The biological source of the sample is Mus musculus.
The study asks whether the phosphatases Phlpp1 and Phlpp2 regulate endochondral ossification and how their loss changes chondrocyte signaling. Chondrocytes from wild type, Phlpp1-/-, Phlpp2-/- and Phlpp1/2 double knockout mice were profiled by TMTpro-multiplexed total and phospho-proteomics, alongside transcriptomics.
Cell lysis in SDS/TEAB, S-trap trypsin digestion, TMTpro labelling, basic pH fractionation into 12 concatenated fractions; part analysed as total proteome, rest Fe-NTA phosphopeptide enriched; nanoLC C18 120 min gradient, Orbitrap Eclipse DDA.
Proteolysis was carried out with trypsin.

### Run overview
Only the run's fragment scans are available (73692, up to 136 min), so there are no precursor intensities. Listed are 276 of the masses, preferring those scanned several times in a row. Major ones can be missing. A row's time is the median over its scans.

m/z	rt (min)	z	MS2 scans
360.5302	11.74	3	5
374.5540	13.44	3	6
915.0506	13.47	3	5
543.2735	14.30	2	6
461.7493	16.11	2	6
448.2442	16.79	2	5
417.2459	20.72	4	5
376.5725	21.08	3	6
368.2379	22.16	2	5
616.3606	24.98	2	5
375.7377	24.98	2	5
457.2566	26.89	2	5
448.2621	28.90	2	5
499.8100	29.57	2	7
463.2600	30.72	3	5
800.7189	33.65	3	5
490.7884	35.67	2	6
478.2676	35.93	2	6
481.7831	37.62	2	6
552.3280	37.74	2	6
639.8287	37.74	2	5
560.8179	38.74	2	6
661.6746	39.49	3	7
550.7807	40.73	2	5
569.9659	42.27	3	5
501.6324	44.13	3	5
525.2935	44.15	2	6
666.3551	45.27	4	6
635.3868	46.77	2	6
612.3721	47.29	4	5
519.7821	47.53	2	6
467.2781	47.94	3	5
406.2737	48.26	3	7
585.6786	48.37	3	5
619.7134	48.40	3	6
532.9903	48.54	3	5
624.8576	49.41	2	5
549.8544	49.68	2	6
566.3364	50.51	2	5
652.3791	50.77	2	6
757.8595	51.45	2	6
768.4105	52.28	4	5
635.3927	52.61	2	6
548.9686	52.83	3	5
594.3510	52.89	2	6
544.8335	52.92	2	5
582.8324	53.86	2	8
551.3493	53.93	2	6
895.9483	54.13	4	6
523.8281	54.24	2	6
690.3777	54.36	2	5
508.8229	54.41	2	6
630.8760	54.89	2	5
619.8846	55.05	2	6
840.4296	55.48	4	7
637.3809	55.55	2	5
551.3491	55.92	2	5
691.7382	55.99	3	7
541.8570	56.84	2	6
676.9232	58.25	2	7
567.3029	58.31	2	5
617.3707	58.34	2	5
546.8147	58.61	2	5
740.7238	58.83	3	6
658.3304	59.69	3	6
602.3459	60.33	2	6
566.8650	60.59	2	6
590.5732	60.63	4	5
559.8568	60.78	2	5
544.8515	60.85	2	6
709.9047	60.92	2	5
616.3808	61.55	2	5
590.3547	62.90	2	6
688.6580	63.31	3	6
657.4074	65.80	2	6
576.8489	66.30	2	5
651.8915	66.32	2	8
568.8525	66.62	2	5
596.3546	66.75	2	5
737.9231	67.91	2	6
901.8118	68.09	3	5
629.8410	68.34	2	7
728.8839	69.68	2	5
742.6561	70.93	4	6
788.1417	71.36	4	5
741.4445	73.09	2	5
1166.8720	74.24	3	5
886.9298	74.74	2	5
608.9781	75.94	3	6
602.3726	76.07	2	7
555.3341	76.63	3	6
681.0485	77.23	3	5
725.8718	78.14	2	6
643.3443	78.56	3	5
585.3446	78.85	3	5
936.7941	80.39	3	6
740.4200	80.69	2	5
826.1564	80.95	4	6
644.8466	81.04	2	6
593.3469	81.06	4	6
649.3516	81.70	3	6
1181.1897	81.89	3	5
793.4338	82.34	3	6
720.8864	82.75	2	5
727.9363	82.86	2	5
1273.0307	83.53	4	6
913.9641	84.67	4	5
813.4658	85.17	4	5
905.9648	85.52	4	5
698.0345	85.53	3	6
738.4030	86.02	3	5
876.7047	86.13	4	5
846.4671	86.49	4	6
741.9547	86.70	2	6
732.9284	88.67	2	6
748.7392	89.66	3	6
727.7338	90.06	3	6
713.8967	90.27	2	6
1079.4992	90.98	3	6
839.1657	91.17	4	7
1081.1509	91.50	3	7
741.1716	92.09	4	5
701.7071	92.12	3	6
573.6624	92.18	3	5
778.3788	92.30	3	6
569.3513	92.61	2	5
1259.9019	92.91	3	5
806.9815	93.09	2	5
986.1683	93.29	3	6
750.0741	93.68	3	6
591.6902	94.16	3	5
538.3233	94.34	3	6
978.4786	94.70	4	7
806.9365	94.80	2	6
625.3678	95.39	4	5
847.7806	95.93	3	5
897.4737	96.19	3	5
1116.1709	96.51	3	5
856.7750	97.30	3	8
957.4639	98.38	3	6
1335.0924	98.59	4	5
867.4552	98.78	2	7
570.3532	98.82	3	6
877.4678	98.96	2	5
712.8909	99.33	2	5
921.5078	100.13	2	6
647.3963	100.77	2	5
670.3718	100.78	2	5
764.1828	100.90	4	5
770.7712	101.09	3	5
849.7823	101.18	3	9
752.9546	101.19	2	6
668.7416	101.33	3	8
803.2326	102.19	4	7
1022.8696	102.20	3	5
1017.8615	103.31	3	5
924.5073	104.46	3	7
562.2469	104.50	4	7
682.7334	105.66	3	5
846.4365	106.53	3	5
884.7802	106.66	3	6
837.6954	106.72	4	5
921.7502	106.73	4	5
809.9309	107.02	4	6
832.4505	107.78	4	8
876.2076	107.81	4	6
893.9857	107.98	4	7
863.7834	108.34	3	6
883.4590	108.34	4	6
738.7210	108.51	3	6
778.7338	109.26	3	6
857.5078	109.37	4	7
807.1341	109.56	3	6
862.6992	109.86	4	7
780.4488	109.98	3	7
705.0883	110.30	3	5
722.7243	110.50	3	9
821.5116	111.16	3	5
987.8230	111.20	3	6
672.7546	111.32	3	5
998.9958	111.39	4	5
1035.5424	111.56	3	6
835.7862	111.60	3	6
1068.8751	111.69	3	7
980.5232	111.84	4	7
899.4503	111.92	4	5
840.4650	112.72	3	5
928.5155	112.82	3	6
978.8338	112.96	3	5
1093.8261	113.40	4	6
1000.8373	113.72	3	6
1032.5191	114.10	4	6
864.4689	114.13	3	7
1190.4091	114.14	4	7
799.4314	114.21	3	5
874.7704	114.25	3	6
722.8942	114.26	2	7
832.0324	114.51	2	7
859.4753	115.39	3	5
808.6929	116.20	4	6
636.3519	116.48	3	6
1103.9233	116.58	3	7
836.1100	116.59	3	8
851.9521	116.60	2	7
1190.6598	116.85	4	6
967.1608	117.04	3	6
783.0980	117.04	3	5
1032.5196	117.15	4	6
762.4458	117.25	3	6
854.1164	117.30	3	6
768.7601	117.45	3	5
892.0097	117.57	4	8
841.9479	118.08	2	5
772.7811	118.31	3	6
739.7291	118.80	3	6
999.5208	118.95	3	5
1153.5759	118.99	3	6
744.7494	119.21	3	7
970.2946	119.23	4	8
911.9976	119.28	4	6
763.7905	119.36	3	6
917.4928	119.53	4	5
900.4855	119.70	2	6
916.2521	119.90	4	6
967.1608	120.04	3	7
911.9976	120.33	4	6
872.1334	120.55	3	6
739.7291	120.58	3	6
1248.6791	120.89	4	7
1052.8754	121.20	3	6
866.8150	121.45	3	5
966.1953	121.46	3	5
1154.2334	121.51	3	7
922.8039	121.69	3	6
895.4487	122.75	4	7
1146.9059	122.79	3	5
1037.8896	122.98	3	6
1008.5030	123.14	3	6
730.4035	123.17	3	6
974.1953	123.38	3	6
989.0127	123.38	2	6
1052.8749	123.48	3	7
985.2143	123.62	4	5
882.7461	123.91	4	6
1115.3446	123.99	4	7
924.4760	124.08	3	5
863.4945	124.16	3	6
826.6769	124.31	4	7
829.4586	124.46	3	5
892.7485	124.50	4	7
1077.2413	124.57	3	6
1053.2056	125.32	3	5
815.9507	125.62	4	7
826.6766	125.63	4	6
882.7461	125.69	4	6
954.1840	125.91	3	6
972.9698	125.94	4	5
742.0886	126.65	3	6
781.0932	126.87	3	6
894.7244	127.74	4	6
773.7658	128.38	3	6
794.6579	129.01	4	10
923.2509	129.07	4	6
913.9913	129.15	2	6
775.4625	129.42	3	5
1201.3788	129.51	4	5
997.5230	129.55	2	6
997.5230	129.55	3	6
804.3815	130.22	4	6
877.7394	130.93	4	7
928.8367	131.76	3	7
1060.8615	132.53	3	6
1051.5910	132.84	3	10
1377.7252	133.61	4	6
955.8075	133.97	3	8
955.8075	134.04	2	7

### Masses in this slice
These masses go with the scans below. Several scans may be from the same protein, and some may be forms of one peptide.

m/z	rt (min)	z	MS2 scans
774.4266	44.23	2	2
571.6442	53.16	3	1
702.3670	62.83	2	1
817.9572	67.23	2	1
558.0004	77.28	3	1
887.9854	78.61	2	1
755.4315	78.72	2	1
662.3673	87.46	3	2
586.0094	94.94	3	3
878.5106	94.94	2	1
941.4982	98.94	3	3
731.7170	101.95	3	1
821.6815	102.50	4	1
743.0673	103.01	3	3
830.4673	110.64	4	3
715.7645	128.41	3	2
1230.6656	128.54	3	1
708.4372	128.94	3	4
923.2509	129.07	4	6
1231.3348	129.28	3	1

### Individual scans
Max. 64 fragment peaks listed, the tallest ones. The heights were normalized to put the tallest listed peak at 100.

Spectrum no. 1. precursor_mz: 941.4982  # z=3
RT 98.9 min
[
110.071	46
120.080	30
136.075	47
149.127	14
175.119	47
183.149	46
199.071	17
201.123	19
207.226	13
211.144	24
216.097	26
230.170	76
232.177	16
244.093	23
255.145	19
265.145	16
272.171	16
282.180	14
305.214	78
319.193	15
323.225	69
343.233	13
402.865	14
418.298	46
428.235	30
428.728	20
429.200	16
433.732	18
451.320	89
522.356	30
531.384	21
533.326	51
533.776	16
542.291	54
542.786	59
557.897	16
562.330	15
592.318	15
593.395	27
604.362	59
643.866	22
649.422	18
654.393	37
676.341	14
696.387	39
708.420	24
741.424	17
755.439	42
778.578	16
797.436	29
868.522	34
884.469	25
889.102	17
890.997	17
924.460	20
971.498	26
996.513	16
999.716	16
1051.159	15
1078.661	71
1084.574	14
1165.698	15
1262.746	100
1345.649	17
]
ID: (tmtpro)-LDYTSSSSEANTPSPILTPALTPR (confidence 99%)
From: Pleckstrin homology domain-containing family H member 2 (Plekhh2, Q8C115)
Peak annotations: Y immonium = 136.075 | y1 = 175.119 | y2-NH3 = 255.145 | y2 = 272.171 | PAL internal = 282.180 | tag ion = 305.214 | b1 = 418.298 | b2 = 533.326 | y6 = 654.393 | b3 = 696.387 | y7 = 755.439 | b4 = 797.436 | y8 = 868.522 | b5 = 884.469 | b6 = 971.498 | y10 = 1078.661 | y11 = 1165.698 | y12 = 1262.746 | b10 = 1345.649

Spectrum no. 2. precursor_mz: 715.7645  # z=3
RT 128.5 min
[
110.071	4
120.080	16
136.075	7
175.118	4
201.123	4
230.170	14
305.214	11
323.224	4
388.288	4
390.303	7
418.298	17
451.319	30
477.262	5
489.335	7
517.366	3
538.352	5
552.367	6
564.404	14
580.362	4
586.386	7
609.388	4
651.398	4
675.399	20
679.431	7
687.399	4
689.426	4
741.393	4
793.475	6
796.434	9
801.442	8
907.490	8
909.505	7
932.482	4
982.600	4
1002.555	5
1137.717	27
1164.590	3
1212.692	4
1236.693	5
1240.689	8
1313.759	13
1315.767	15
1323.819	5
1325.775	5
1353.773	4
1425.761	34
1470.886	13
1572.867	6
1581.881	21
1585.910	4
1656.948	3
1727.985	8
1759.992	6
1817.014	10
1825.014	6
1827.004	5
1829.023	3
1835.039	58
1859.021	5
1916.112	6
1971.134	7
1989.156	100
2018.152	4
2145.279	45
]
ID: no peptide assigned

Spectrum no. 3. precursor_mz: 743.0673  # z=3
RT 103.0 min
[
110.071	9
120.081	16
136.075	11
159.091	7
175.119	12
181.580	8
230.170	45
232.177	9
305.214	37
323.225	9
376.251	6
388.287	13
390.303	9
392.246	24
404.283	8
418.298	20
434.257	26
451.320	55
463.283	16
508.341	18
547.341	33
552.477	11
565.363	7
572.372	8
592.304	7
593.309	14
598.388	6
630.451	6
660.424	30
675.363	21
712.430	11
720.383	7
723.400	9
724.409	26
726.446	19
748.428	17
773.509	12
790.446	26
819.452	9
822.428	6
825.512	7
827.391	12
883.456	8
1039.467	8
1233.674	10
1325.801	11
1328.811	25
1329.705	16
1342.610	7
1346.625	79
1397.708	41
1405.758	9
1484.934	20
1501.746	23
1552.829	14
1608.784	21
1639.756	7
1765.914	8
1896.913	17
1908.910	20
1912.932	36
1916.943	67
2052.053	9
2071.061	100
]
ID: (tmtpro)-SAPDFTATAVVDGAFK(tmtpro) with a sodium ion in place of a proton (+21.982 Da) (unlocalised) (confidence 90%)
From: Peroxiredoxin-2 (Prdx2, Q61171)
Peak annotations: F immonium = 120.081 | tag ion = 305.214 | b1 = 392.246 | y1 = 451.320 | b2 = 463.283 | y2 = 598.388 | b4 = 675.363 | y4 = 726.446 | b5 = 822.428 | y9 = 1233.674 | y11 = 1405.758 | b12 = 1501.746 | y12 = 1552.829

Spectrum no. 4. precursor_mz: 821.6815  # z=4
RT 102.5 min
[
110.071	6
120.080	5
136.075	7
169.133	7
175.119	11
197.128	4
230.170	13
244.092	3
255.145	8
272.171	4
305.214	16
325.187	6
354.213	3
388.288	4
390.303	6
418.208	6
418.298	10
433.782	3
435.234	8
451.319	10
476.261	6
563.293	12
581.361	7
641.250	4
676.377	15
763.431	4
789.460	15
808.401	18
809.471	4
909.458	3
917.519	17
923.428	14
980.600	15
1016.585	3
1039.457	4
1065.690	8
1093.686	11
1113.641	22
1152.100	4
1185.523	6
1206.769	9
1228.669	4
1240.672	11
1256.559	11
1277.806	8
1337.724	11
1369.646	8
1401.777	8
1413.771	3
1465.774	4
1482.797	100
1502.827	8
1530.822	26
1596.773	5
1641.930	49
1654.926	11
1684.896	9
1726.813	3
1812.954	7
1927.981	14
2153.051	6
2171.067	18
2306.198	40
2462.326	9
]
ID: (tmtpro)-LYVELHRGEEPGQDQDPVQLLSGFPR (confidence 99%)
From: UBX domain-containing protein 1 (Ubxn1, Q922Y1)
Peak annotations: H immonium = 110.071 | F immonium = 120.080 | Y immonium = 136.075 | y1 = 175.119 | y2-NH3 = 255.145 | y2 = 272.171 | tag ion = 305.214 | PVQ internal = 325.187 | a1 = 390.303 | b1 = 418.298 | y4 = 476.261 | y5 = 563.293 | b2 = 581.361 | PGQDQD internal = 641.250 | y6 = 676.377 | y7 = 789.460 | b4 = 809.471 | y8 = 917.519 | y9 = 1016.585 | y10 = 1113.641 | y11 = 1228.669 | b9 = 1401.777 | a10 = 1502.827 | b10 = 1530.822 | b12 = 1684.896 | b13 = 1812.954 | b14 = 1927.981 | b16-H2O = 2153.051 | b16 = 2171.067
Looks chimeric with: (tmtpro)-K(tmtpro)ENIIAFDDMIEPYR/3 at m/z 821.45, with y3 = 435.234 | y6 = 808.401 | y7 = 923.428 | b3 = 980.600 | b4 = 1093.686 | y9 = 1185.523 | b5 = 1206.769 | y10 = 1256.559 | b6 = 1277.806 | y11 = 1369.646 | y13 = 1596.773 | b9 = 1654.926

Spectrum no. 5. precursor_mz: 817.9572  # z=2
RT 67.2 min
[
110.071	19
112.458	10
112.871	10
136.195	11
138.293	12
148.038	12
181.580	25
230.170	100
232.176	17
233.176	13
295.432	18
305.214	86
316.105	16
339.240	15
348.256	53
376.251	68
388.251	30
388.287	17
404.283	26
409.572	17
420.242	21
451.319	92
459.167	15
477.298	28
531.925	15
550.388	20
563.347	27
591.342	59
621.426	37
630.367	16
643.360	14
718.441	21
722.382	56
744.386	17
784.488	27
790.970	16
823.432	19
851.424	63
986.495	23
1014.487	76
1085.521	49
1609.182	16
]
ID: (tmtpro)-ATNMEYAVK(tmtpro) (confidence 99%)
From: Ribosomal protein S6 kinase alpha-1 (Rps6ka1, P18653)
Peak annotations: tag ion = 305.214 | a1 = 348.256 | b1 = 376.251 | y1 = 451.319 | b2 = 477.298 | y2 = 550.388 | a3 = 563.347 | b3 = 591.342 | y3 = 621.426 | b4 = 722.382 | y4 = 784.488 | a5 = 823.432 | b5 = 851.424 | a6 = 986.495 | b6 = 1014.487 | b7 = 1085.521

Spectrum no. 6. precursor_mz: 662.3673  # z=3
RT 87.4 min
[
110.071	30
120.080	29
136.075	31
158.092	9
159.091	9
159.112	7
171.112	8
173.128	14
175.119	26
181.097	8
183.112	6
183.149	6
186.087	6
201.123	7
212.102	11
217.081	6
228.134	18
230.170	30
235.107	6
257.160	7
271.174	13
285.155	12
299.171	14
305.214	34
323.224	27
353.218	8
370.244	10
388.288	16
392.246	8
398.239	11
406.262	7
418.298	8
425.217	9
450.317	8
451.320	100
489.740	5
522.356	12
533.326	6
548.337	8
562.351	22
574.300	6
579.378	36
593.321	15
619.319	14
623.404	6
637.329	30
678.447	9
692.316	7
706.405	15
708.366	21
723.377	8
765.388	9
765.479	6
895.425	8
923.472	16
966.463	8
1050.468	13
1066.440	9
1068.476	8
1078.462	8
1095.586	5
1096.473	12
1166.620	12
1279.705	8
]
ID: LGGAVLSFSEATSSVQK(tmtpro) (confidence 99%)
From: Multifunctional protein CAD (Cad, B2RQC6)
Peak annotations: F immonium = 120.080 | b2 = 171.112 | GGA internal = 186.087 | b3 = 228.134 | a4 = 271.174 | GGAV internal = 285.155 | b4 = 299.171 | tag ion = 305.214 | a5 = 370.244 | b5 = 398.239 | y1 = 451.320 | y2-NH3 = 562.351 | y2 = 579.378 | y3 = 678.447 | y4 = 765.479

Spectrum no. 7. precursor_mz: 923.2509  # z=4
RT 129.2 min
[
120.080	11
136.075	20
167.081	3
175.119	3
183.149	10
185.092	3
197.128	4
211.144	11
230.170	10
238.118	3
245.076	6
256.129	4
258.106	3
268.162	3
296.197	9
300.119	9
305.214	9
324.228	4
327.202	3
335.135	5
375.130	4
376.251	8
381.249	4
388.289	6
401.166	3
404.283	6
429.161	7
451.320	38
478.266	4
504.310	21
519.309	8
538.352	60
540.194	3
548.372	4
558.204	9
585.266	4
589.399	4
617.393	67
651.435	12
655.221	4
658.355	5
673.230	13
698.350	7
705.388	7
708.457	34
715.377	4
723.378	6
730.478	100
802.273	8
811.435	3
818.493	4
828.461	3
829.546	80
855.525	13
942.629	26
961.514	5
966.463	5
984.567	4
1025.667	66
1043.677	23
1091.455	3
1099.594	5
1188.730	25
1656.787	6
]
ID: (tmtpro)-AQILVLTYPLIGNYGIPSDEEDEFGLSK(tmtpro) (confidence 99%)
From: Multifunctional protein CAD (Cad, B2RQC6)
Peak annotations: F immonium = 120.080 | Y immonium = 136.075 | PS-H2O internal = 167.081 | PL-CO internal = 183.149 | PS internal = 185.092 | PL internal = 211.144 | DE internal = 245.076 | PSD internal = 300.119 | tag ion = 305.214 | PLI internal = 324.228 | GNY internal = 335.135 | b1 = 376.251 | PLIG internal = 381.249 | PSDE internal = 429.161 | y1 = 451.320 | b2 = 504.310 | y2 = 538.352 | PSDEE internal = 558.204 | a3 = 589.399 | b3 = 617.393 | y3 = 651.435 | PLIGNY internal = 658.355 | PSDEED internal = 673.230 | y4 = 708.457 | b4 = 730.478 | b5 = 829.546 | y5 = 855.525 | b6 = 942.629 | y6 = 984.567 | b7-H2O = 1025.667 | b7 = 1043.677 | y7 = 1099.594 | b8-H2O = 1188.730 | y12 = 1656.787

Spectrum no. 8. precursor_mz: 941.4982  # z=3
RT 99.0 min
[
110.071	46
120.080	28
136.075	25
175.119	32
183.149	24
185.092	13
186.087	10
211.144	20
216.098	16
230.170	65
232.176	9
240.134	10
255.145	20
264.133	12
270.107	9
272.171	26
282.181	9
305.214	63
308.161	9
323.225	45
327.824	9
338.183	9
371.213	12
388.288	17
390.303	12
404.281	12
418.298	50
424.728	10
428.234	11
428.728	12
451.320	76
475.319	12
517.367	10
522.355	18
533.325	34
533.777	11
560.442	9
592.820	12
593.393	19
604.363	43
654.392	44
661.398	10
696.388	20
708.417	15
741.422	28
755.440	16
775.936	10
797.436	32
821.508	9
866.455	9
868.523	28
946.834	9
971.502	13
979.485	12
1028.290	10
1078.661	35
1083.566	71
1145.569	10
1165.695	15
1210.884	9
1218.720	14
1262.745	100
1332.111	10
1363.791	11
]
Same precursor as scan 1 and at about the same time. The peaks in common include that scan's y1, y2, y6, y7, y8, y10, y11 and y12.
ID: (tmtpro)-LDYTSSSSEANTPSPILTPALTPR (confidence 99%)
From: Pleckstrin homology domain-containing family H member 2 (Plekhh2, Q8C115)
Peak annotations: Y immonium = 136.075 | y1 = 175.119 | y2-NH3 = 255.145 | y2 = 272.171 | PAL internal = 282.181 | tag ion = 305.214 | a1 = 390.303 | b1 = 418.298 | b2 = 533.325 | y6 = 654.392 | b3 = 696.388 | y7 = 755.440 | b4 = 797.436 | b5-H2O = 866.455 | y8 = 868.523 | b6 = 971.502 | y10 = 1078.661 | b8 = 1145.569 | y11 = 1165.695 | y12 = 1262.745 | y13 = 1363.791

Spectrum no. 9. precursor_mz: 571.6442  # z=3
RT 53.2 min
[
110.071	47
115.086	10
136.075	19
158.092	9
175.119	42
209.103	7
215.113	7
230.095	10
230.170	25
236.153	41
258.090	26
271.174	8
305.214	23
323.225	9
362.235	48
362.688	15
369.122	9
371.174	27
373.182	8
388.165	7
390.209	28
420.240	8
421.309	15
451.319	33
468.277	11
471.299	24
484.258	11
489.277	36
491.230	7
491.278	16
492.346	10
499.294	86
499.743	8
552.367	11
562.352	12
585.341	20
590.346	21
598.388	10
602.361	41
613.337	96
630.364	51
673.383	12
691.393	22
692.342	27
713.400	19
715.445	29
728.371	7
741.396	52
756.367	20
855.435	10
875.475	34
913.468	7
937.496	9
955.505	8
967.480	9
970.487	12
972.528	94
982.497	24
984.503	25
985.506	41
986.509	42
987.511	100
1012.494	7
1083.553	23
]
ID: (tmtpro)-GHNQPC(cam)LLVGTGR (confidence 99%)
From: Multifunctional protein CAD (Cad, B2RQC6)
Peak annotations: H immonium = 110.071 | y1-NH3 = 158.092 | y1 = 175.119 | y2-NH3 = 215.113 | PC(cam)-CO internal = 230.095 | PC(cam) internal = 258.090 | tag ion = 305.214 | b1 = 362.235 | b4-NH3++ = 362.688 | PC(cam)L internal = 371.174 | y4-NH3 = 373.182 | y4 = 390.209 | a2 = 471.299 | PC(cam)LL internal = 484.258 | y5 = 489.277 | b6-NH3++ = 491.230 | b2 = 499.294 | b6++ = 499.743 | a3 = 585.341 | y6 = 602.361 | b3 = 613.337 | a4 = 713.400 | y7 = 715.445 | b4 = 741.396 | y8 = 875.475 | y9-NH3 = 955.505 | y9 = 972.528 | y10-NH3 = 1083.553

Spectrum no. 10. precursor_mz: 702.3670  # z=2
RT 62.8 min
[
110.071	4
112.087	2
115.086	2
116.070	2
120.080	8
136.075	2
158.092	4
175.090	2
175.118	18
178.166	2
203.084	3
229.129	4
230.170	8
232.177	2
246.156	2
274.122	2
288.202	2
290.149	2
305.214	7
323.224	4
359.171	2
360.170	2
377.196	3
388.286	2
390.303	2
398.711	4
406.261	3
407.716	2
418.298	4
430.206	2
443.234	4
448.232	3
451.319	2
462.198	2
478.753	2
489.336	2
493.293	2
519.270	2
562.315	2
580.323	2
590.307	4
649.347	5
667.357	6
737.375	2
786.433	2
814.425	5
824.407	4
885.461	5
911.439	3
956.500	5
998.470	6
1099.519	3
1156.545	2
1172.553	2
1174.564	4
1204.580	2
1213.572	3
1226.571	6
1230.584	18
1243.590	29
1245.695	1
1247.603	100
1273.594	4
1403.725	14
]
ID: (tmtpro)-TSSSFAAAMAR (confidence 99%)
From: Multifunctional protein CAD (Cad, B2RQC6)
Peak annotations: R-NH3 immonium = 112.087 | F immonium = 120.080 | y1-NH3 = 158.092 | y1 = 175.118 | y2-NH3 = 229.129 | y2 = 246.156 | AAM internal = 274.122 | FAA internal = 290.149 | tag ion = 305.214 | y3-NH3 = 360.170 | y3 = 377.196 | b1 = 406.261 | y4 = 448.232 | b2 = 493.293 | y5 = 519.270 | b3-H2O = 562.315 | b3 = 580.323 | y6 = 590.307 | b4-H2O = 649.347 | b4 = 667.357 | y7 = 737.375 | a5 = 786.433 | b5 = 814.425 | y8 = 824.407 | b6 = 885.461 | y9 = 911.439 | b7 = 956.500 | y10 = 998.470 | p = 1403.725

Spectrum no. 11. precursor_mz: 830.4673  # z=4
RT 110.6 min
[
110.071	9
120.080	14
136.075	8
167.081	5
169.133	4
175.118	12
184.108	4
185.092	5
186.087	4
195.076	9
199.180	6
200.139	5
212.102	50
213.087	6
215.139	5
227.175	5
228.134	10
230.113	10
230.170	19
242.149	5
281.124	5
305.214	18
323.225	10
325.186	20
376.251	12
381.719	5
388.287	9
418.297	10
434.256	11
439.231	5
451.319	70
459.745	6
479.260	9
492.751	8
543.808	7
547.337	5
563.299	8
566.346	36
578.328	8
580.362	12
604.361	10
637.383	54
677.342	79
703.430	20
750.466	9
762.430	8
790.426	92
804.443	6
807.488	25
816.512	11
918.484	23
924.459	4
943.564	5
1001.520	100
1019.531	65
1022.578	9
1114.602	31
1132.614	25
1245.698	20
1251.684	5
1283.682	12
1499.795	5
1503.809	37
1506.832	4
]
ID: (tmtpro)-EENIQTLLINPNIATVQTSQGLADK(tmtpro) (confidence 99%)
From: Multifunctional protein CAD (Cad, B2RQC6)
Peak annotations: NP-CO internal = 184.108 | QG internal = 186.087 | LL-CO internal = 199.180 | NI-CO internal = 200.139 | NP internal = 212.102 | TL internal = 215.139 | LL internal = 227.175 | NI internal = 228.134 | QT internal = 230.113 | IQ internal = 242.149 | tag ion = 305.214 | INP internal = 325.186 | b1 = 434.256 | INPN internal = 439.231 | y1 = 451.319 | b2 = 563.299 | y2 = 566.346 | y3 = 637.383 | b3 = 677.342 | y4 = 750.466 | a4 = 762.430 | b4 = 790.426 | y5 = 807.488 | b5 = 918.484 | b6-H2O = 1001.520 | b6 = 1019.531 | y7 = 1022.578 | b7-H2O = 1114.602 | b7 = 1132.614 | b8 = 1245.698 | y9 = 1251.684

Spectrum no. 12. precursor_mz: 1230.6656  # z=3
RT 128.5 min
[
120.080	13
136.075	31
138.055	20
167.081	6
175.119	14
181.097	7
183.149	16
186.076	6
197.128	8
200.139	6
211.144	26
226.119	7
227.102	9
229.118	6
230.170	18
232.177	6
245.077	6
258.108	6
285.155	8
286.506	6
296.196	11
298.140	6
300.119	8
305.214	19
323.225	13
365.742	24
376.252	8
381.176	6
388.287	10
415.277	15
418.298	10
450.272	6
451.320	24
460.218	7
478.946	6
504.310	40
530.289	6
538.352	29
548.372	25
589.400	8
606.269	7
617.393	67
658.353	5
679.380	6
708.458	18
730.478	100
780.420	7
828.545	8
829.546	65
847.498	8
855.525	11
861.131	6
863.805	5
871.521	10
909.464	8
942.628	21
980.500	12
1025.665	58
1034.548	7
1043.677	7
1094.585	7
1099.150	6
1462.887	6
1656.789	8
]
Same neutral mass as scan 7, in a different charge state. Shared peaks include that scan's b5, b6, b7, y1, y2, y4, y5 and y12.
ID: (tmtpro)-AQILVLTYPLIGNYGIPSDEEDEFGLSK(tmtpro) (confidence 90%)
From: Multifunctional protein CAD (Cad, B2RQC6)
Peak annotations: F immonium = 120.080 | Y immonium = 136.075 | PL-CO internal = 183.149 | PL internal = 211.144 | DE internal = 245.077 | IGN internal = 285.155 | PSD internal = 300.119 | tag ion = 305.214 | b1 = 376.252 | y1 = 451.320 | b2 = 504.310 | y2 = 538.352 | a3 = 589.400 | b3 = 617.393 | PLIGNY internal = 658.353 | y4 = 708.458 | b4 = 730.478 | b5 = 829.546 | y5 = 855.525 | b6 = 942.628 | b7-H2O = 1025.665 | b7 = 1043.677 | y12 = 1656.789

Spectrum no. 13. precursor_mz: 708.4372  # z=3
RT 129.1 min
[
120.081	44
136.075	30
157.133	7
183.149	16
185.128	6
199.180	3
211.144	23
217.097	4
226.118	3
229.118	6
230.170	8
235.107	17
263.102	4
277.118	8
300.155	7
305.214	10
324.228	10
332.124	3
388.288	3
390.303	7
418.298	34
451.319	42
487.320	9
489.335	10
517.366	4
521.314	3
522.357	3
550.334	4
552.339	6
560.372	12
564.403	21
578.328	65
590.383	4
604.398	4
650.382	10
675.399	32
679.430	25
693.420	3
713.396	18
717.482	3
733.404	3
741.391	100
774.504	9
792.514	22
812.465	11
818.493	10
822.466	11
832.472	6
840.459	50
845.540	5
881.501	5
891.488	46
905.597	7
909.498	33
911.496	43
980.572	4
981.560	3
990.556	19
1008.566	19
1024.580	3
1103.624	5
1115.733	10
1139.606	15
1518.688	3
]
ID: (tmtpro)-LAADFSVPLIIDIK(tmtpro) (confidence 99%)
From: Multifunctional protein CAD (Cad, B2RQC6)
Peak annotations: F immonium = 120.081 | PL-CO internal = 183.149 | PL internal = 211.144 | FS-H2O internal = 217.097 | ID internal = 229.118 | FS internal = 235.107 | DF internal = 263.102 | tag ion = 305.214 | PLI internal = 324.228 | a1 = 390.303 | b1 = 418.298 | y1 = 451.319 | b2 = 489.335 | PLIID internal = 552.339 | b3 = 560.372 | y2 = 564.403 | b4 = 675.399 | y3 = 679.430 | y4-H2O = 774.504 | y4 = 792.514 | b5 = 822.466 | a6 = 881.501 | b6-H2O = 891.488 | y5 = 905.597 | b6 = 909.498 | a7 = 980.572 | b7-H2O = 990.556 | b7 = 1008.566 | y7 = 1115.733

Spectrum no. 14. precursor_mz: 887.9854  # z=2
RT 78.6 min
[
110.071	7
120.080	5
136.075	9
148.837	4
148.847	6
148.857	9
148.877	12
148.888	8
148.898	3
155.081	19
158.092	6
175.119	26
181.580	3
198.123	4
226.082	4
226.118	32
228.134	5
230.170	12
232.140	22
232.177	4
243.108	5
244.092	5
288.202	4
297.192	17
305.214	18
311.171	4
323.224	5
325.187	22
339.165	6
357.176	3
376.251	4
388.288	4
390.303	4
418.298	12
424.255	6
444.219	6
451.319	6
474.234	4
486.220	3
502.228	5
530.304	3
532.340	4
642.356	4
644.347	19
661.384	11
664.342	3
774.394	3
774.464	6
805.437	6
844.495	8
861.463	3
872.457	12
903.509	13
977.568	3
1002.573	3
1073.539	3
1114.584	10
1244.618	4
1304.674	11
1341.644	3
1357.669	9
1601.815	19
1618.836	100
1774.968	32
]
ID: (tmtpro)-LNELEVENQNLR (confidence 99%)
From: Pleckstrin homology domain-containing family H member 2 (Plekhh2, Q8C115)
Peak annotations: y1-NH3 = 158.092 | y1 = 175.119 | y2 = 288.202 | tag ion = 305.214 | NEL-H2O internal = 339.165 | NEL internal = 357.176 | a1 = 390.303 | b1 = 418.298 | NELE internal = 486.220 | y4 = 530.304 | b2 = 532.340 | y5 = 644.347 | b3 = 661.384 | b4 = 774.464 | y7 = 872.457 | b5 = 903.509 | b6 = 1002.573 | y9 = 1114.584 | y11 = 1357.669 | p = 1774.968

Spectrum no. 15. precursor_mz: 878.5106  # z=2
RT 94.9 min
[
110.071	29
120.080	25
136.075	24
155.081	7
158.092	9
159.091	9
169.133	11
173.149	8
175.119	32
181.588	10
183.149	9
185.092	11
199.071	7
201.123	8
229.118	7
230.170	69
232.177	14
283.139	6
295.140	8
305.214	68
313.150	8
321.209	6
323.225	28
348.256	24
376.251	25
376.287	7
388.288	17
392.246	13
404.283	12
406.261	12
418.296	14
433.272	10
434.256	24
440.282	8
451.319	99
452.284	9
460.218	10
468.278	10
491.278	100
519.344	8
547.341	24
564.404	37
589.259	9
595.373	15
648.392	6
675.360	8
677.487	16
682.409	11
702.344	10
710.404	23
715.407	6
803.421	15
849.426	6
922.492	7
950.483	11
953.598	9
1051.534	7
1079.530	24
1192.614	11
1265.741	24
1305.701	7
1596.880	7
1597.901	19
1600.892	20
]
ID: (tmtpro)-ADPSQFELLK(tmtpro) (confidence 99%)
From: Ribosomal protein S6 kinase alpha-1 (Rps6ka1, P18653) (or a close relative)
Peak annotations: F immonium = 120.080 | PSQ-H2O internal = 295.140 | tag ion = 305.214 | PSQ internal = 313.150 | a1 = 348.256 | b1 = 376.251 | y1 = 451.319 | PSQF internal = 460.218 | b2 = 491.278 | y2 = 564.404 | PSQFE internal = 589.259 | b4 = 675.360 | y3 = 677.487 | PSQFEL internal = 702.344 | b5 = 803.421 | a6 = 922.492 | b6 = 950.483 | y5 = 953.598 | a7 = 1051.534 | b7 = 1079.530 | b8 = 1192.614 | y8 = 1265.741 | b9 = 1305.701

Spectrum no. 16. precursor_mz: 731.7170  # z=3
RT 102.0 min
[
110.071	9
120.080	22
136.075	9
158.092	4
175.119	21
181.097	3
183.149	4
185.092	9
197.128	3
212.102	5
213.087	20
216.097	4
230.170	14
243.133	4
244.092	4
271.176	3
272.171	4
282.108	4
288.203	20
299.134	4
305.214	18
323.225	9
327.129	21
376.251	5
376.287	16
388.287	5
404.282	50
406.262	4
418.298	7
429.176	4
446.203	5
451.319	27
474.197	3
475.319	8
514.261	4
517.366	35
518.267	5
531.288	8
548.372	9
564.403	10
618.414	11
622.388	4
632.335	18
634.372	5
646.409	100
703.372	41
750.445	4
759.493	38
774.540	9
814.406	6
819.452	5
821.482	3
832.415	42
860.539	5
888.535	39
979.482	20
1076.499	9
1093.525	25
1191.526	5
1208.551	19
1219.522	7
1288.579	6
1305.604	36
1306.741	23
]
ID: (tmtpro)-VLELEPDNFEATNELR (confidence 99%)
From: RNA polymerase II-associated protein 3 (Rpap3, Q9D706)
Peak annotations: F immonium = 120.080 | y1-NH3 = 158.092 | y1 = 175.119 | PD-CO internal = 185.092 | PD internal = 213.087 | TN internal = 216.097 | LE internal = 243.133 | NE internal = 244.092 | y2-NH3 = 271.176 | y2 = 288.203 | tag ion = 305.214 | PDN internal = 327.129 | a1 = 376.287 | b1 = 404.282 | PDNF internal = 474.197 | y4-NH3 = 514.261 | b2 = 517.366 | y4 = 531.288 | a3 = 618.414 | y5 = 632.335 | b3 = 646.409 | y6 = 703.372 | b4 = 759.493 | y7-H2O = 814.406 | y7 = 832.415 | a5 = 860.539 | b5 = 888.535 | y8 = 979.482 | y9-NH3 = 1076.499 | y9 = 1093.525 | y10-NH3 = 1191.526 | y10 = 1208.551 | y11-NH3 = 1288.579 | y11 = 1305.604

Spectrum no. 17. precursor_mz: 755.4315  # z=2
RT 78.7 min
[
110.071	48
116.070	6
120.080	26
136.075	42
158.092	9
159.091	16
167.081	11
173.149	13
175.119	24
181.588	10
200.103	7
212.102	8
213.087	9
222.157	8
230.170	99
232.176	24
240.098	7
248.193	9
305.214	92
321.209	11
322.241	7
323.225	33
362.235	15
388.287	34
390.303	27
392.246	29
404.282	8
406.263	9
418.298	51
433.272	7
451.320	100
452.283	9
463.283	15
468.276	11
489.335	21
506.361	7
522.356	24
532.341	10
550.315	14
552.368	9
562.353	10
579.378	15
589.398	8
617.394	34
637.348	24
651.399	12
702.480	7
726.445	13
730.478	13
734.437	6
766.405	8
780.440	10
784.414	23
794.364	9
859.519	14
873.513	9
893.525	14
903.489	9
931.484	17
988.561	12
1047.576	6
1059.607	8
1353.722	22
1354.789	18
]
ID: (tmtpro)-SASSFFQK(tmtpro) (confidence 99%)
From: 40S small subunit processome assembly factor 1 (Fsaf1, Q8CIL4)
Peak annotations: F immonium = 120.080 | tag ion = 305.214 | b1 = 392.246 | y1 = 451.320 | b2 = 463.283 | b3 = 550.315 | y2-NH3 = 562.353 | y2 = 579.378 | b4 = 637.348 | y3 = 726.445 | b5-H2O = 766.405 | b5 = 784.414 | y4 = 873.513 | a6 = 903.489 | b6 = 931.484 | y6 = 1047.576

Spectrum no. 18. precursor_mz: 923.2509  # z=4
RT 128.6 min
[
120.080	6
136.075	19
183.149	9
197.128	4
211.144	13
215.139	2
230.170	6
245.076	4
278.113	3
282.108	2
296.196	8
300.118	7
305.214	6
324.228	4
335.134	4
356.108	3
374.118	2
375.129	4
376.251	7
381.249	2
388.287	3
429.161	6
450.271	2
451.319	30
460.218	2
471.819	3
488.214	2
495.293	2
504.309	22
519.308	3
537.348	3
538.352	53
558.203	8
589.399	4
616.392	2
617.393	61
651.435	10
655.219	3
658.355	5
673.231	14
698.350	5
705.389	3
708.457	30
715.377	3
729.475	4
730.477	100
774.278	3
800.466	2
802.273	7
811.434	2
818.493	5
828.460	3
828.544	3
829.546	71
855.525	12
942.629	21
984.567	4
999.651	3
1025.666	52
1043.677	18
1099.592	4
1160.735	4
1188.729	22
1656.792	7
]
The same precursor as scan 7. Shared peaks include that scan's y1, y2, y3, y4, y5, y6, y7 and y12.
ID: (tmtpro)-AQILVLTYPLIGNYGIPSDEEDEFGLSK(tmtpro) (confidence 99%)
From: Multifunctional protein CAD (Cad, B2RQC6)
Peak annotations: F immonium = 120.080 | Y immonium = 136.075 | PL-CO internal = 183.149 | LT-H2O internal = 197.128 | PL internal = 211.144 | LT internal = 215.139 | DE internal = 245.076 | NY internal = 278.113 | PSD-H2O internal = 282.108 | PSD internal = 300.118 | tag ion = 305.214 | PLI internal = 324.228 | GNY internal = 335.134 | DEE-H2O internal = 356.108 | DEE internal = 374.118 | b1 = 376.251 | PLIG internal = 381.249 | PSDE internal = 429.161 | y1 = 451.319 | PLIGN internal = 495.293 | b2 = 504.309 | y2 = 538.352 | PSDEE internal = 558.203 | a3 = 589.399 | b3 = 617.393 | y3 = 651.435 | PLIGNY internal = 658.355 | PSDEED internal = 673.231 | y4 = 708.457 | b4 = 730.477 | b5 = 829.546 | y5 = 855.525 | b6 = 942.629 | y6 = 984.567 | b7-H2O = 1025.666 | b7 = 1043.677 | y7 = 1099.592 | b8-H2O = 1188.729 | y12 = 1656.792

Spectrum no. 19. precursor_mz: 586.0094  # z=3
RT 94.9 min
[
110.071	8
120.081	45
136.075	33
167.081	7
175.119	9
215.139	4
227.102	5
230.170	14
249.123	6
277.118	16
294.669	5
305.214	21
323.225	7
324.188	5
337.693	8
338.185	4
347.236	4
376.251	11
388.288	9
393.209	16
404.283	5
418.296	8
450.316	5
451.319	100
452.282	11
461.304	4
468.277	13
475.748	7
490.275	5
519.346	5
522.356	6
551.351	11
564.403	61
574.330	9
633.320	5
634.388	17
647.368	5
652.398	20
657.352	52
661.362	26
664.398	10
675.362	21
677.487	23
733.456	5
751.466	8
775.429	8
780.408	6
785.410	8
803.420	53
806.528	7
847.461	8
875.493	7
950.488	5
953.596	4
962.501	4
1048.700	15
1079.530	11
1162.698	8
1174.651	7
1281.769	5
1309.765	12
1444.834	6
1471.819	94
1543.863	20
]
The same neutral mass as scan 15, at another charge and at about the same time. Shared peaks include that scan's b4, b5, b6, b7, y1, y2, y3 and y5.
ID: (tmtpro)-ADPSQFELLK(tmtpro) (confidence 99%)
From: Ribosomal protein S6 kinase alpha-1 (Rps6ka1, P18653) (or a close relative)
Peak annotations: F immonium = 120.081 | FE-CO internal = 249.123 | FE internal = 277.118 | tag ion = 305.214 | b1 = 376.251 | y1 = 451.319 | y2 = 564.403 | a4 = 647.368 | b4-H2O = 657.352 | b4 = 675.362 | y3 = 677.487 | a5 = 775.429 | b5-H2O = 785.410 | b5 = 803.420 | y4 = 806.528 | b6 = 950.488 | y5 = 953.596 | b7 = 1079.530

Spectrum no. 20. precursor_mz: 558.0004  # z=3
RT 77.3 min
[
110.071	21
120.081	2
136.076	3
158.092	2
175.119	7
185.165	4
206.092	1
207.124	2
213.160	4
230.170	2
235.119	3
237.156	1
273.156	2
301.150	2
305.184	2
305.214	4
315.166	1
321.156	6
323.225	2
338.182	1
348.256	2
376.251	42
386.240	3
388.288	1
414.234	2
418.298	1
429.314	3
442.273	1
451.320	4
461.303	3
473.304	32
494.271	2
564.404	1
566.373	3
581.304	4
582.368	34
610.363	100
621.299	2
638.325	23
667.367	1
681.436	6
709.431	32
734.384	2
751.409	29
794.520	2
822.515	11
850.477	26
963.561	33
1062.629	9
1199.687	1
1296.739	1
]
ID: (tmtpro)-APHVLVLGSGVYR (confidence 99%)
From: Multifunctional protein CAD (Cad, B2RQC6)
Peak annotations: H immonium = 110.071 | Y immonium = 136.076 | y1-NH3 = 158.092 | y1 = 175.119 | VL-CO internal = 185.165 | PH-CO internal = 207.124 | VL internal = 213.160 | PH internal = 235.119 | GSGV internal = 301.150 | tag ion = 305.214 | LGSG internal = 315.166 | y2-NH3 = 321.156 | y2 = 338.182 | a1 = 348.256 | b1 = 376.251 | b2 = 473.304 | y4 = 494.271 | y5 = 581.304 | a3 = 582.368 | b3 = 610.363 | y6-NH3 = 621.299 | y6 = 638.325 | a4 = 681.436 | b4 = 709.431 | y7-NH3 = 734.384 | y7 = 751.409 | a5 = 794.520 | b5 = 822.515 | y8 = 850.477 | y9 = 963.561 | y10 = 1062.629 | y11 = 1199.687 | y12 = 1296.739

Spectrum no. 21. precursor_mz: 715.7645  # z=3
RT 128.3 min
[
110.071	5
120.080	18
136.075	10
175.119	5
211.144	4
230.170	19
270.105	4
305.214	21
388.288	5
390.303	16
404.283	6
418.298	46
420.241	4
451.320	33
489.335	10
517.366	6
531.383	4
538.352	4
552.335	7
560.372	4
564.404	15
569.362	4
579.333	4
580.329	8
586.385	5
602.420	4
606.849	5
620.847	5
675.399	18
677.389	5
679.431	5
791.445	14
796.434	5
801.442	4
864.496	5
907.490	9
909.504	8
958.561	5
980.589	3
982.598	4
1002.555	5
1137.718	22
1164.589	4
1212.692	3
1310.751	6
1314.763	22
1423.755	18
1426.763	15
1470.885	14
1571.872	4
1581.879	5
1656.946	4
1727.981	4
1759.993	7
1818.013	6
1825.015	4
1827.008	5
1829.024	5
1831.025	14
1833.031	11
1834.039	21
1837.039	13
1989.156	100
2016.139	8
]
Against scan 13, the neutral mass is about 21.98 Da heavier. Shared peaks include scan 13's b1, b2, b3, b4, b6, y1 and y2. Shifted by that mass: scan 13's y7 to 1137.718.
ID: (tmtpro)-LAADFSVPLIIDIK(tmtpro) with a sodium ion in place of a proton (+21.982 Da); the site is not settled (confidence 90%)
From: Multifunctional protein CAD (Cad, B2RQC6)
Peak annotations: F immonium = 120.080 | tag ion = 305.214 | a1 = 390.303 | b1 = 418.298 | y1 = 451.320 | b2 = 489.335 | b3 = 560.372 | y2 = 564.404 | y7++ = 569.362 | b4 = 675.399 | y13++ = 864.496 | b6 = 909.504 | y7 = 1137.718 | y10 = 1470.885 | b12 = 1581.879 | y12 = 1656.946 | y13 = 1727.981

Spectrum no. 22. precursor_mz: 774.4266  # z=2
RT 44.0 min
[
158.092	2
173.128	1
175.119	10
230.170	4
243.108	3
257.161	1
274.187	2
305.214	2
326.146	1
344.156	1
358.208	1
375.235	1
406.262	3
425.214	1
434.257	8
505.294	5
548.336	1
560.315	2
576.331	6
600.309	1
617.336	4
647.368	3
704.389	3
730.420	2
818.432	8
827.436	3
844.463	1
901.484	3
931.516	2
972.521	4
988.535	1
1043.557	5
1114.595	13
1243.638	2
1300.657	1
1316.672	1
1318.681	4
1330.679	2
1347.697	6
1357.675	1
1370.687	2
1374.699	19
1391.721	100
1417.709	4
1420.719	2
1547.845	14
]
ID: (tmtpro)-EAAAGNIGGQTVR (confidence 99%)
From: Multifunctional protein CAD (Cad, B2RQC6)
Peak annotations: y1-NH3 = 158.092 | y1 = 175.119 | AGN internal = 243.108 | y2-NH3 = 257.161 | y2 = 274.187 | tag ion = 305.214 | GGQT internal = 344.156 | y3-NH3 = 358.208 | y3 = 375.235 | a1 = 406.262 | b1 = 434.257 | b2 = 505.294 | a3 = 548.336 | y5 = 560.315 | b3 = 576.331 | y6-NH3 = 600.309 | y6 = 617.336 | b4 = 647.368 | b5 = 704.389 | y7 = 730.420 | b6 = 818.432 | y8-NH3 = 827.436 | y8 = 844.463 | y9 = 901.484 | b7 = 931.516 | y10 = 972.521 | b8 = 988.535 | y11 = 1043.557 | y12 = 1114.595 | p = 1547.845

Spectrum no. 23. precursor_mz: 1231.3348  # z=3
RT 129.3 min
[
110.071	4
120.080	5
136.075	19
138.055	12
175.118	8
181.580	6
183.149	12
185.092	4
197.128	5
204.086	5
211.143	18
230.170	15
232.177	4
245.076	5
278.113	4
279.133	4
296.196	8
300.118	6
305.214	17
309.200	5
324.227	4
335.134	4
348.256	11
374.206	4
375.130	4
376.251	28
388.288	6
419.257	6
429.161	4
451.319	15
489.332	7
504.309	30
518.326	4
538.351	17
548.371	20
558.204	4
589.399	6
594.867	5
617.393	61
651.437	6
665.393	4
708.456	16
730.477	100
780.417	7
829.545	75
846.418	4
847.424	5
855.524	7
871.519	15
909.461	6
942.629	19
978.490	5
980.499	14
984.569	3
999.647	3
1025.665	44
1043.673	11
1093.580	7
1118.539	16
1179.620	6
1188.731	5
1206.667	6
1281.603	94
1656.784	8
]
ID: (tmtpro)-AQILVLTYPLIGNYGIPSDEEDEFGLSK(tmtpro) isolated at M+2 (confidence 98%)
From: Multifunctional protein CAD (Cad, B2RQC6)
Peak annotations: F immonium = 120.080 | Y immonium = 136.075 | PL-CO internal = 183.149 | PS internal = 185.092 | PL internal = 211.143 | DE internal = 245.076 | NY internal = 278.113 | PSD internal = 300.118 | tag ion = 305.214 | PLI internal = 324.227 | GNY internal = 335.134 | a1 = 348.256 | YPL internal = 374.206 | b1 = 376.251 | y5-H2O++ = 419.257 | PSDE internal = 429.161 | y1 = 451.319 | b2 = 504.309 | y2 = 538.351 | PSDEE internal = 558.204 | a3 = 589.399 | b3 = 617.393 | y3 = 651.437 | y4 = 708.456 | b4 = 730.477 | b5 = 829.545 | y5 = 855.524 | b6 = 942.629 | y6 = 984.569 | b7-H2O = 1025.665 | b7 = 1043.673 | b8-H2O = 1188.731 | y12 = 1656.784

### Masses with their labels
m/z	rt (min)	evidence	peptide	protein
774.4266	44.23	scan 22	(tmtpro)-EAAAGNIGGQTVR	Cad
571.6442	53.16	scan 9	(tmtpro)-GHNQPC(cam)LLVGTGR	Cad
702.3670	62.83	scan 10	(tmtpro)-TSSSFAAAMAR	Cad
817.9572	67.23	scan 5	(tmtpro)-ATNMEYAVK(tmtpro)	Rps6ka1
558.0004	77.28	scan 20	(tmtpro)-APHVLVLGSGVYR	Cad
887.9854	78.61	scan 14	(tmtpro)-LNELEVENQNLR	Plekhh2
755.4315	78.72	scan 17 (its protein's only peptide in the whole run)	(tmtpro)-SASSFFQK(tmtpro)	Fsaf1 (rests on one peptide)
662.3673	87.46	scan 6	LGGAVLSFSEATSSVQK(tmtpro)	Cad
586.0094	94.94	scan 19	(tmtpro)-ADPSQFELLK(tmtpro)	Rps6ka1 (or a close relative)
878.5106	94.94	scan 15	(tmtpro)-ADPSQFELLK(tmtpro)	Rps6ka1 (or a close relative)
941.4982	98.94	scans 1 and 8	(tmtpro)-LDYTSSSSEANTPSPILTPALTPR	Plekhh2
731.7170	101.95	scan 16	(tmtpro)-VLELEPDNFEATNELR	Rpap3
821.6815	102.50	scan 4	(tmtpro)-LYVELHRGEEPGQDQDPVQLLSGFPR	Ubxn1
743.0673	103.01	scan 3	(tmtpro)-SAPDFTATAVVDGAFK(tmtpro), carrying a sodium ion in place of a proton (+21.982 Da) at an undetermined site	Prdx2
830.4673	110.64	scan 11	(tmtpro)-EENIQTLLINPNIATVQTSQGLADK(tmtpro)	Cad
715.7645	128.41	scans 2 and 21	(tmtpro)-LAADFSVPLIIDIK(tmtpro) with a sodium ion in place of a proton (+21.982 Da); the site is not settled	Cad
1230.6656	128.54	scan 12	(tmtpro)-AQILVLTYPLIGNYGIPSDEEDEFGLSK(tmtpro)	Cad
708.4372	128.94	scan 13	(tmtpro)-LAADFSVPLIIDIK(tmtpro)	Cad
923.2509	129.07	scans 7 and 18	(tmtpro)-AQILVLTYPLIGNYGIPSDEEDEFGLSK(tmtpro)	Cad
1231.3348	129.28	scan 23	(tmtpro)-AQILVLTYPLIGNYGIPSDEEDEFGLSK(tmtpro) isolated at M+2	Cad

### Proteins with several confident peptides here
- Scans 1, 8 and 14: 2 peptides of Pleckstrin homology domain-containing family H member 2 (Plekhh2, Q8C115). These scans cover residues 138-149 and 392-415 of its 1491 residues.
- Scans 5, 15 and 19: 2 peptides of Ribosomal protein S6 kinase alpha-1 (Rps6ka1, P18653). These scans cover residues 57-66 and 428-436 of its 724 residues. 1 of the peptides could also come from a close relative.
- Scans 6, 7, 9, 10, 11, 12, 13, 18, 20, 21, 22 and 23: 8 peptides of Multifunctional protein CAD (Cad, B2RQC6). These scans cover residues 47-74, 275-287, 359-371, 425-449, 932-944, 1418-1431 and 1976-2003 of its 2225 residues.